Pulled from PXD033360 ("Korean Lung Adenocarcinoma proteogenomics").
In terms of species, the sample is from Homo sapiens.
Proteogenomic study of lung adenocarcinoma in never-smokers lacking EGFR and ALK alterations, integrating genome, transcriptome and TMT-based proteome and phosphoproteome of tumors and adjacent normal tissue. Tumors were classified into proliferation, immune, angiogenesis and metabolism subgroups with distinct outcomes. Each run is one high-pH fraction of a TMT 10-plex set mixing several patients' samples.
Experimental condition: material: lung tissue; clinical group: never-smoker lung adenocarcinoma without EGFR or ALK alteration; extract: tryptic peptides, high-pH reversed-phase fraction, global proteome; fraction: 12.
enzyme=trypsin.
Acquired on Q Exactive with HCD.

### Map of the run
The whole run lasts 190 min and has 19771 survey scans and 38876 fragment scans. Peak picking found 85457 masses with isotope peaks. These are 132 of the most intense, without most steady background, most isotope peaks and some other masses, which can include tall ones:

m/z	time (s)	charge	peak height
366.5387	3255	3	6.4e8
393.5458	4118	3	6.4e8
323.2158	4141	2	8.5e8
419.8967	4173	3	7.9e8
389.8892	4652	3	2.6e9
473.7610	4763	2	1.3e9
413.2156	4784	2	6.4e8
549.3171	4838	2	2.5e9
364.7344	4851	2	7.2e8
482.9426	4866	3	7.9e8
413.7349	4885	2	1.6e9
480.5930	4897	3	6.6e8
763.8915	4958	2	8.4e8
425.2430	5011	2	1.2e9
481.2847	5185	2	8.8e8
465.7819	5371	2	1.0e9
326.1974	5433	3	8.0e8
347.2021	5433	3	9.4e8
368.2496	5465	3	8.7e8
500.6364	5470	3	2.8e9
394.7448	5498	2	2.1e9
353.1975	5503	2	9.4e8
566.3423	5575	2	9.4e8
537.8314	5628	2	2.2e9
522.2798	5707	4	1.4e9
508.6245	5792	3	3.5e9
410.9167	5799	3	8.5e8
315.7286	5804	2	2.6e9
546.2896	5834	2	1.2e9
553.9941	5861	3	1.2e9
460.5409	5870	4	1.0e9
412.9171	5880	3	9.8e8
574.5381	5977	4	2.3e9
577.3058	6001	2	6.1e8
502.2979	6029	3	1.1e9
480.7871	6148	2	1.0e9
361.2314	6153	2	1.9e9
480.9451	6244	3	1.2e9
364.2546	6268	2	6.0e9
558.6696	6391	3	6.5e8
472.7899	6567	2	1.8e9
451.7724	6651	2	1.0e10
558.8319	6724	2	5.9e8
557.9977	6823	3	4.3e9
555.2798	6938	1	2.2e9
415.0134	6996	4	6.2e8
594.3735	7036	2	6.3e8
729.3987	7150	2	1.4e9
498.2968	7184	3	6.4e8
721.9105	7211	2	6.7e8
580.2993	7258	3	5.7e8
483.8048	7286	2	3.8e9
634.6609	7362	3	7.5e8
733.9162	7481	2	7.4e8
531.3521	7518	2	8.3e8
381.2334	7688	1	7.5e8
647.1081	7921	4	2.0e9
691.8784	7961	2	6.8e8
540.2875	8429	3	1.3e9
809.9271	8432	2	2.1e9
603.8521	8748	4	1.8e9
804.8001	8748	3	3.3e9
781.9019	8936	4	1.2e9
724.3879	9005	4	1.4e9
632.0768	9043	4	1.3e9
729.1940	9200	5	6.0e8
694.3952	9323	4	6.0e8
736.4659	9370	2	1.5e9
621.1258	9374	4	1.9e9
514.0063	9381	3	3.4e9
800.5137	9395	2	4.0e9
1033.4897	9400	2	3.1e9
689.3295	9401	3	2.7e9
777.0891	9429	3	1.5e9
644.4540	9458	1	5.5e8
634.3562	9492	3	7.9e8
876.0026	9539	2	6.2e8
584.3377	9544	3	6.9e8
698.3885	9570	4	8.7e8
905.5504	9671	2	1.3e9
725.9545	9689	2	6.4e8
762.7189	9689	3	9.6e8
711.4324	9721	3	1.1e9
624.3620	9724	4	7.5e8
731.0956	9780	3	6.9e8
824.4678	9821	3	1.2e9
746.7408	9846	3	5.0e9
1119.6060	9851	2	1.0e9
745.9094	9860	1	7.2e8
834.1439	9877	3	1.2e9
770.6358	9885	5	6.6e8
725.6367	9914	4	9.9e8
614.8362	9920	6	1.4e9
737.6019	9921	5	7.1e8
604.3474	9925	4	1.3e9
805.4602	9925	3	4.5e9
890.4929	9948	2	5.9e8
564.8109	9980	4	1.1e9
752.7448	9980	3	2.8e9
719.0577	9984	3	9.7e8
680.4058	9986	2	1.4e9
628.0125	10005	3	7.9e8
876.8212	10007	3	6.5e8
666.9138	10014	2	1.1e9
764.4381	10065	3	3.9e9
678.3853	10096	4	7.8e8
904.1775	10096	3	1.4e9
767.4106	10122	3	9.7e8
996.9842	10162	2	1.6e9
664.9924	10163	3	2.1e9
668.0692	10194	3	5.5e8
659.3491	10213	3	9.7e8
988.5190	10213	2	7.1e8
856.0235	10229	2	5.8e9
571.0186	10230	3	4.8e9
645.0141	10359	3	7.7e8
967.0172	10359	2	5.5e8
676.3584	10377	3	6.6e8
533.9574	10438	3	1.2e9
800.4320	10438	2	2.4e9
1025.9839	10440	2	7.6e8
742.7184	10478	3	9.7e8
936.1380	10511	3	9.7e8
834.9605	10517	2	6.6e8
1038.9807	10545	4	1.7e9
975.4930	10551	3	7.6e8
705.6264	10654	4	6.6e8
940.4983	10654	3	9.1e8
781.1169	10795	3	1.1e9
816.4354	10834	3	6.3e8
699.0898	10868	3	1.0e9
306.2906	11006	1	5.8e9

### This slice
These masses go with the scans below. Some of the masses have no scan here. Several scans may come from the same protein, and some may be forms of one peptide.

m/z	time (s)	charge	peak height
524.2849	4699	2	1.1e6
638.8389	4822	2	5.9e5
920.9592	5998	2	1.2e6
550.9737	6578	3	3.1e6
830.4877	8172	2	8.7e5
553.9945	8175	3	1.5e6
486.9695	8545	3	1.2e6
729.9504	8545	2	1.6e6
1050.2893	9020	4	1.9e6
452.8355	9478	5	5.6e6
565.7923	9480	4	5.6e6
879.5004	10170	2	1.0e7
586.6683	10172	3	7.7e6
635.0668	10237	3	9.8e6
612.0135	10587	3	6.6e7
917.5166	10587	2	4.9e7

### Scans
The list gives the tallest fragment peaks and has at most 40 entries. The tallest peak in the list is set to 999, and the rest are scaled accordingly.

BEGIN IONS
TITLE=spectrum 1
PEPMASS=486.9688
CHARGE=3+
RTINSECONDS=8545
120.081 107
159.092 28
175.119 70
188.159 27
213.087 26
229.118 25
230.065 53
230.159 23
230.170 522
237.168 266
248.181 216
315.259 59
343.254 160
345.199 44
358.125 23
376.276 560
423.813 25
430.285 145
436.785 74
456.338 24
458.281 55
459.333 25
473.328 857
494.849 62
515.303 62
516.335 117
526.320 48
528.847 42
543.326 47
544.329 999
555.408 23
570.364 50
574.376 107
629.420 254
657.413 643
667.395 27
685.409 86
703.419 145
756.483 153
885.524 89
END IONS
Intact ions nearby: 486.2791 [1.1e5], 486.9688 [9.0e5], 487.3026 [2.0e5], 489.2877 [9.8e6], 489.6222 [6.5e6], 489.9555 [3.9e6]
Assignments: int(VE) = 229.118 | intact tag = 230.170 | y2++ = 237.168 | a1 = 315.259 | b1 = 343.254 | y1 = 376.276 | b2 = 430.285 | y2 = 473.328 | a3 = 516.335 | b3-H2O = 526.320 | b3 = 544.329 | y3 = 574.376 | a4 = 629.420 | b4 = 657.413 | y4-H2O = 685.409 | y4 = 703.419 | b5 = 756.483 | b6 = 885.524
Proposed sequence: [TMT6plex]-LSNLVETPK[TMT6plex] (prob. 0.99)
From: Histone lysine demethylase PHF8 (PHF8, Q9UPP1)

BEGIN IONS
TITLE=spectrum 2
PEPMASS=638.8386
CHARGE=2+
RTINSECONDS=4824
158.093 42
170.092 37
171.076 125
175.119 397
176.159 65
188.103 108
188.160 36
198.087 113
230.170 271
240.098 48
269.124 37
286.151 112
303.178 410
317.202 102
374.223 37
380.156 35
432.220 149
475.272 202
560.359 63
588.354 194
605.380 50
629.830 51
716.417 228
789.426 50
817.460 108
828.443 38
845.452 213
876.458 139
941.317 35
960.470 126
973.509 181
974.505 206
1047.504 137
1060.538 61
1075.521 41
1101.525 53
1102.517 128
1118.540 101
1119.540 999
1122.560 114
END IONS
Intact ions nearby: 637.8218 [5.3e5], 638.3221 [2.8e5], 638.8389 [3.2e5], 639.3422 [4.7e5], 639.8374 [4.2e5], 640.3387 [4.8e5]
Assignments: y1-NH3 = 158.093 | y1 = 175.119 | intact tag = 230.170 | y2-NH3 = 286.151 | y2 = 303.178 | b1 = 317.202 | b2 = 374.223 | y3 = 432.220 | b3 = 475.272 | a4 = 560.359 | b4 = 588.354 | prec-H2O++ = 629.830 | b5 = 716.417 | a6 = 817.460 | b6 = 845.452 | y8 = 960.470 | b7 = 974.505
Proposed sequence: [TMT6plex]-SGTLQEEQR (prob. 0.99)
From: A-kinase anchor protein 13 (AKAP13, Q12802)

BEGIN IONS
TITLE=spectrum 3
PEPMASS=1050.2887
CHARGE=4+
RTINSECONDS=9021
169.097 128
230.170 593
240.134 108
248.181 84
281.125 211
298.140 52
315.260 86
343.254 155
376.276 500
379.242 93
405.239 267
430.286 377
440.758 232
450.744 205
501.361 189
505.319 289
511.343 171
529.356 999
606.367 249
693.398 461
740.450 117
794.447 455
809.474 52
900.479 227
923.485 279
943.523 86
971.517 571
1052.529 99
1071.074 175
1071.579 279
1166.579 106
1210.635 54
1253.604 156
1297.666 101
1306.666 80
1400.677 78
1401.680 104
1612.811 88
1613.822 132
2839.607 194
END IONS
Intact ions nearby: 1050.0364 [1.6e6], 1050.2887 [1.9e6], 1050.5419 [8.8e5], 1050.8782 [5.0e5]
Assignments: int(AP) = 169.097 | intact tag = 230.170 | int(APA) = 240.134 | int(PAE) = 298.140 | a1 = 315.260 | b1 = 343.254 | y1 = 376.276 | b2 = 430.286 | a3 = 501.361 | y2 = 505.319 | b3-H2O = 511.343 | b3 = 529.356 | y3 = 606.367 | y4 = 693.398 | b5 = 740.450 | y5 = 794.447 | b6 = 900.479 | y6 = 923.485 | a7 = 943.523 | b7 = 971.517 | y7 = 1052.529 | b17++ = 1071.074 | b17++ M+1 = 1071.579 | y8 = 1166.579 | b10 = 1210.635 | y9 = 1253.604 | b11 = 1297.666 | b22++ = 1306.666 | y10 = 1400.677 | y10 M+1 = 1401.680 | b14 = 1612.811 | b14 M+1 = 1613.822
Proposed sequence: [TMT6plex]-ISVPNC[Carbamidomethyl]APAASSLDGNK[TMT6plex]PAESSLAFSNEETSTEK[TMT6plex] selected as M+2 (prob. 0.99)
From: A-kinase anchor protein 13 (AKAP13, Q12802)

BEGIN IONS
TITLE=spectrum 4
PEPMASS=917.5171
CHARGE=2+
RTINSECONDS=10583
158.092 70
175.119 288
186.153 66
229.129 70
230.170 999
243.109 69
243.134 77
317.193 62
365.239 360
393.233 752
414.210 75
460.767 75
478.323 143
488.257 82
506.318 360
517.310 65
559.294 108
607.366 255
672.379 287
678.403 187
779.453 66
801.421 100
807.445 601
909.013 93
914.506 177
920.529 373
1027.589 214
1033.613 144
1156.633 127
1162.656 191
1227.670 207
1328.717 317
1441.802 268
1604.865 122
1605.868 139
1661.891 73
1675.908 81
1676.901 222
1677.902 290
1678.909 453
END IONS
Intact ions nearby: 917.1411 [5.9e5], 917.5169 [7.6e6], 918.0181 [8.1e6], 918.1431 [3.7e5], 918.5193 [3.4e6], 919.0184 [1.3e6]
Assignments: y1-NH3 = 158.092 | y1 = 175.119 | y2-NH3 = 229.129 | intact tag = 230.170 | int(AGN) = 243.109 | int(EI) = 243.134 | y3 = 317.193 | a1 = 365.239 | b1 = 393.233 | y4-NH3 = 414.210 | a2 = 478.323 | y5 = 488.257 | b2 = 506.318 | y6 = 559.294 | b3 = 607.366 | y7 = 672.379 | b4 = 678.403 | a5 = 779.453 | y8 = 801.421 | b5 = 807.445 | y9 = 914.506 | b6 = 920.529 | y10 = 1027.589 | b7 = 1033.613 | y11 = 1156.633 | b8 = 1162.656 | y12 = 1227.670 | y13 = 1328.717 | y14 = 1441.802
Proposed sequence: [TMT6plex]-YLTAEILELAGNAAR (prob. 0.99)
From: Histone H2AX (H2AX, P16104) (or a close relative)

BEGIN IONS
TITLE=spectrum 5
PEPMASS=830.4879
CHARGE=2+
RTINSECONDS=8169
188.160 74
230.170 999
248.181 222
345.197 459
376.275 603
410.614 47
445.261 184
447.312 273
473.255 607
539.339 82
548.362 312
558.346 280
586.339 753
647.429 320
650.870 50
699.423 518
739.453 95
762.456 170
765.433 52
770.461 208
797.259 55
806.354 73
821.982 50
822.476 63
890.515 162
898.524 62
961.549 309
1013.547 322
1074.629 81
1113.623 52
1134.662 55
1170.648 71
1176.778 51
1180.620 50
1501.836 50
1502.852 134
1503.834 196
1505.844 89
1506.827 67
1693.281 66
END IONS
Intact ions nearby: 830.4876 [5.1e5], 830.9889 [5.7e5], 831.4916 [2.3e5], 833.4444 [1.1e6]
Assignments: intact tag = 230.170 | b1 = 345.197 | y1 = 376.275 | a2 = 445.261 | y2 = 447.312 | b2 = 473.255 | y3 = 548.362 | a3 = 558.346 | b3 = 586.339 | y4 = 647.429 | b4 = 699.423 | y5 = 762.456 | b5 = 770.461 | y6 = 890.515 | b6 = 898.524 | y7 = 961.549 | b7 = 1013.547 | y8 = 1074.629
Proposed sequence: [TMT6plex]-DQLIAQDVTAK[TMT6plex] (prob. 0.99)
From: Coiled-coil domain-containing protein 186 (CCDC186, Q7Z3E2)

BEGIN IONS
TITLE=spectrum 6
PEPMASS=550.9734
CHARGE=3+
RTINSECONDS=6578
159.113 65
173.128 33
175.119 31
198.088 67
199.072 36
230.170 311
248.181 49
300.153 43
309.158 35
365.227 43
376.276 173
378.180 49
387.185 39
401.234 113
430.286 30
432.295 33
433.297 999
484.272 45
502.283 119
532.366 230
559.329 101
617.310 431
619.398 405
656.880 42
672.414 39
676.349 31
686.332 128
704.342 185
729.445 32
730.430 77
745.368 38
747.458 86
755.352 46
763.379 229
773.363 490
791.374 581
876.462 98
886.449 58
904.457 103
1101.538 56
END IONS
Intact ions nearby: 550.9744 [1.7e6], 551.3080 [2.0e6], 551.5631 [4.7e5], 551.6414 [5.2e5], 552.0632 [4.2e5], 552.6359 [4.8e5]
Assignments: intact tag = 230.170 | y5-H2O++ = 365.227 | y1 = 376.276 | b2 = 401.234 | y2 = 433.297 | b3-H2O = 484.272 | b3 = 502.283 | y3 = 532.366 | b4 = 617.310 | y4 = 619.398 | a5 = 676.349 | b5-H2O = 686.332 | b5 = 704.342 | y5-H2O = 729.445 | y5-NH3 = 730.430 | y5 = 747.458 | a6 = 763.379 | b6-H2O = 773.363 | b6 = 791.374 | a7 = 876.462 | b7-H2O = 886.449 | b7 = 904.457 | b9-H2O = 1101.538
Proposed sequence: [TMT6plex]-GNTDSSLQSVGK[TMT6plex] (prob. 0.99)
From: A-kinase anchor protein 13 (AKAP13, Q12802)

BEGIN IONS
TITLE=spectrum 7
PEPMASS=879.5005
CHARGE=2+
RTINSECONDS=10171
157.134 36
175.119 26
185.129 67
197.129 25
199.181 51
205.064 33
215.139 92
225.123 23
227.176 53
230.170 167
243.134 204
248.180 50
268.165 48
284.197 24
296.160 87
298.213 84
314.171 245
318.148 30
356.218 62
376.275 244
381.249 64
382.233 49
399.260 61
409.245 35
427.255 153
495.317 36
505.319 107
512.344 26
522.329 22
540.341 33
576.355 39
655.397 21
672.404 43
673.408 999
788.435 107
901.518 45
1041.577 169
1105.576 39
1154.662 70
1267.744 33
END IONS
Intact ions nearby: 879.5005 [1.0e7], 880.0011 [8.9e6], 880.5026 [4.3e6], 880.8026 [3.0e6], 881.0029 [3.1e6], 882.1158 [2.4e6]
Assignments: int(LA-CO) = 157.134 | int(LA) = 185.129 | int(IL-CO) = 199.181 | int(GM[Oxidation]) = 205.064 | a2 = 215.139 | b2-H2O = 225.123 | int(IL) = 227.176 | intact tag = 230.170 | b2 = 243.134 | int(LLG) = 284.197 | b3-H2O = 296.160 | int(LAI) = 298.213 | b3 = 314.171 | int(LGM[Oxidation]) = 318.148 | y1 = 376.275 | a4 = 399.260 | b4-H2O = 409.245 | b4 = 427.255 | y2 = 505.319 | a5 = 512.344 | b5-H2O = 522.329 | b5 = 540.341 | y3 = 576.355 | y4-H2O = 655.397 | y4 = 673.408 | y5 = 788.435 | y6 = 901.518 | y8-CH4SO = 1041.577 | y8 = 1105.576 | y9-CH4SO = 1154.662 | y10-CH4SO = 1267.744
Proposed sequence: ELAILLGM[Oxidation]LDPAEK[TMT6plex] (prob. 0.99)
From: Peroxiredoxin-6 (PRDX6, P30041)

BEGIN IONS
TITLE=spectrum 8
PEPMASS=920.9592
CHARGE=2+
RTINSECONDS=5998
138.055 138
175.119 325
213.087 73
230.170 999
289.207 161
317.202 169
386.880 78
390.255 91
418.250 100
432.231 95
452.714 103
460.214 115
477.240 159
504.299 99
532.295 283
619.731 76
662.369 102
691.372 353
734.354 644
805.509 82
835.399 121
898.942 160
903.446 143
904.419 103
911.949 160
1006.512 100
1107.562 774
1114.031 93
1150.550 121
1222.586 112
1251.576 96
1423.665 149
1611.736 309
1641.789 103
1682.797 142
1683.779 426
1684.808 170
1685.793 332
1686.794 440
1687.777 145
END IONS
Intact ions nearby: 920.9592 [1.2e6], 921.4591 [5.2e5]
Assignments: y1 = 175.119 | intact tag = 230.170 | a1 = 289.207 | b1 = 317.202 | a2 = 390.255 | b2 = 418.250 | y4-NH3 = 460.214 | y4 = 477.240 | a3 = 504.299 | b3 = 532.295 | y6 = 691.372 | b5 = 734.354 | b6 = 835.399 | b7-H2O = 904.419 | prec-H2O++ = 911.949 | y9 = 1006.512 | y10 = 1107.562 | b9 = 1150.550 | y11 = 1222.586 | b10 = 1251.576 | y13 = 1423.665
Proposed sequence: [TMT6plex]-STNSDTSVETLNSTR (prob. 0.99)
From: Rho GTPase-activating protein 15 (ARHGAP15, Q53QZ3)

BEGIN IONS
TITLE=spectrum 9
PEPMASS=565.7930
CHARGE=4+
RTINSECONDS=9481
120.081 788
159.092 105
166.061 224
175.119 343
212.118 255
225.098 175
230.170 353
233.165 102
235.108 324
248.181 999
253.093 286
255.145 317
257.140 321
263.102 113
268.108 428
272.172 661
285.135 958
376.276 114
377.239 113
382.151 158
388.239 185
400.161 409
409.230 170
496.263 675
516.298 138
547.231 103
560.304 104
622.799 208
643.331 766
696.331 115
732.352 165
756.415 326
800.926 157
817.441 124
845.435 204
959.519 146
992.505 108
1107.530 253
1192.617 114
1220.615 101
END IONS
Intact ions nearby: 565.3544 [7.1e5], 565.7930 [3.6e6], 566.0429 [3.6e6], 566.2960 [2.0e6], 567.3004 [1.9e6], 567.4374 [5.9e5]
Assignments: F immonium = 120.081 | W immonium = 159.092 | y1 = 175.119 | intact tag = 230.170 | y2-NH3 = 255.145 | y2 = 272.172 | b1 = 377.239 | int(HDF) = 400.161 | y3 = 409.230 | y4 = 496.263 | y5 = 643.331 | b10++ = 696.331 | y6 = 756.415
Proposed sequence: [TMT6plex]-FHDFLGDSWGILFSHPR (prob. 0.99)
From: Peroxiredoxin-6 (PRDX6, P30041)

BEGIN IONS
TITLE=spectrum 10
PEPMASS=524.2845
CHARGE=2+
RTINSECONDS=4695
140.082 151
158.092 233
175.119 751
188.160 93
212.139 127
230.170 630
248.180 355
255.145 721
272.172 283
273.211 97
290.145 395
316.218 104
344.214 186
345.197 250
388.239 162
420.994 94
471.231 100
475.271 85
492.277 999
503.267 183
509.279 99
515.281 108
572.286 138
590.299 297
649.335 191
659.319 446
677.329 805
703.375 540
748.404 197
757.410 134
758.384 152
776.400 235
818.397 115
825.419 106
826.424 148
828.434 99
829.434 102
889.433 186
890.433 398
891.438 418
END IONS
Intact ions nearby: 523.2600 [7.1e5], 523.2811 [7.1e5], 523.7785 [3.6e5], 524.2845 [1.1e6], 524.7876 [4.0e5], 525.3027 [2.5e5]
Assignments: y1-NH3 = 158.092 | y1 = 175.119 | intact tag = 230.170 | y2-NH3 = 255.145 | y2 = 272.172 | b1 = 345.197 | a3 = 475.271 | b3 = 503.267 | prec-H2O++ = 515.281 | b4-H2O = 572.286 | b4 = 590.299 | a5 = 649.335 | b5-H2O = 659.319 | b5 = 677.329 | y7 = 703.375 | a6 = 748.404 | b6-H2O = 758.384 | b6 = 776.400
Proposed sequence: [TMT6plex]-DSASSVPR (prob. 0.99)
From: tRNA (carboxymethyluridine(34)-5-O)-methyltransferase ALKBH8 (ALKBH8, Q96BT7)

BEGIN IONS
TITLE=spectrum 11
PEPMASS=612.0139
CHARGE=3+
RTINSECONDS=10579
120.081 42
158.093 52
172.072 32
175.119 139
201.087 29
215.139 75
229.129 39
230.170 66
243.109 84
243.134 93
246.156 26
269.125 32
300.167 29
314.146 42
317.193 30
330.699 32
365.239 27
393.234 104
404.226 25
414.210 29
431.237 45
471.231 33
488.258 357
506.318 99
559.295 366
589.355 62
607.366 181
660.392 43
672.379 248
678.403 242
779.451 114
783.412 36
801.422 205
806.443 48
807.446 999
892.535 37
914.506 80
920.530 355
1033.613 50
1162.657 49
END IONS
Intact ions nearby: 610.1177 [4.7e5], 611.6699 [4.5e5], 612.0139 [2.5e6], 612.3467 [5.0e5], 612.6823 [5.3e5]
The same neutral mass as scan 4, at another charge and at about the same time. Shared peaks include scan 4's b8, y1, y3, y5, y6, y7, y8 and y9.
Assignments: y1-NH3 = 158.093 | int(GN) = 172.072 | y1 = 175.119 | int(AE) = 201.087 | int(LT) = 215.139 | y2-NH3 = 229.129 | intact tag = 230.170 | int(AGN) = 243.109 | int(EI) = 243.134 | y2 = 246.156 | y3-NH3 = 300.167 | int(AGNA) = 314.146 | y3 = 317.193 | a1 = 365.239 | b1 = 393.234 | y4-NH3 = 414.210 | y4 = 431.237 | y5-NH3 = 471.231 | y5 = 488.258 | b2 = 506.318 | y6 = 559.295 | b3-H2O = 589.355 | b3 = 607.366 | b4-H2O = 660.392 | y7 = 672.379 | b4 = 678.403 | a5 = 779.451 | y8-H2O = 783.412 | y8 = 801.422 | b5 = 807.446 | a6 = 892.535 | y9 = 914.506 | b6 = 920.530 | b7 = 1033.613 | b8 = 1162.657
Proposed sequence: [TMT6plex]-YLTAEILELAGNAAR (prob. 0.99)
From: Histone H2AX (H2AX, P16104) (or a close relative)

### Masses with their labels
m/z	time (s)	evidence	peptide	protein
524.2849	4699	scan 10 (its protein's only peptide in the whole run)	[TMT6plex]-DSASSVPR	ALKBH8 (rests on one peptide)
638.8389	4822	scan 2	[TMT6plex]-SGTLQEEQR	AKAP13
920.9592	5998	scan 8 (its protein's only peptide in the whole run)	[TMT6plex]-STNSDTSVETLNSTR	ARHGAP15 (rests on one peptide)
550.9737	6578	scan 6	[TMT6plex]-GNTDSSLQSVGK[TMT6plex]	AKAP13
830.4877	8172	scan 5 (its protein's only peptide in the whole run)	[TMT6plex]-DQLIAQDVTAK[TMT6plex]	CCDC186 (rests on one peptide)
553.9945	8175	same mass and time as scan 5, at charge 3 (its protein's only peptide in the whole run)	[TMT6plex]-DQLIAQDVTAK[TMT6plex]	CCDC186 (rests on one peptide)
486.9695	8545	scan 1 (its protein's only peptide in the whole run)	[TMT6plex]-LSNLVETPK[TMT6plex]	PHF8 (rests on one peptide)
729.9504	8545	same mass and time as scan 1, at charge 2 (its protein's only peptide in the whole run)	[TMT6plex]-LSNLVETPK[TMT6plex]	PHF8 (rests on one peptide)
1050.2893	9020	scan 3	[TMT6plex]-ISVPNC[Carbamidomethyl]APAASSLDGNK[TMT6plex]PAESSLAFSNEETSTEK[TMT6plex] selected as M+2	AKAP13
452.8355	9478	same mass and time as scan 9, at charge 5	[TMT6plex]-FHDFLGDSWGILFSHPR	PRDX6
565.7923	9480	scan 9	[TMT6plex]-FHDFLGDSWGILFSHPR	PRDX6
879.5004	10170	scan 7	ELAILLGM[Oxidation]LDPAEK[TMT6plex]	PRDX6
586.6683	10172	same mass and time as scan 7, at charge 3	ELAILLGM[Oxidation]LDPAEK[TMT6plex]	PRDX6
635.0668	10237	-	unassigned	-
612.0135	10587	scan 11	[TMT6plex]-YLTAEILELAGNAAR	H2AX (or a close relative)
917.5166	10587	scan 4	[TMT6plex]-YLTAEILELAGNAAR	H2AX (or a close relative)

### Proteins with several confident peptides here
- Scans 2, 3 and 6: 3 peptides of A-kinase anchor protein 13 (AKAP13, Q12802). These scans cover residues 531-564, 888-899 and 944-952 of its 2813 residues.
- Scans 7 and 9: 2 peptides of Peroxiredoxin-6 (PRDX6, P30041). These scans cover residues 25-41 and 109-122 of its 224 residues.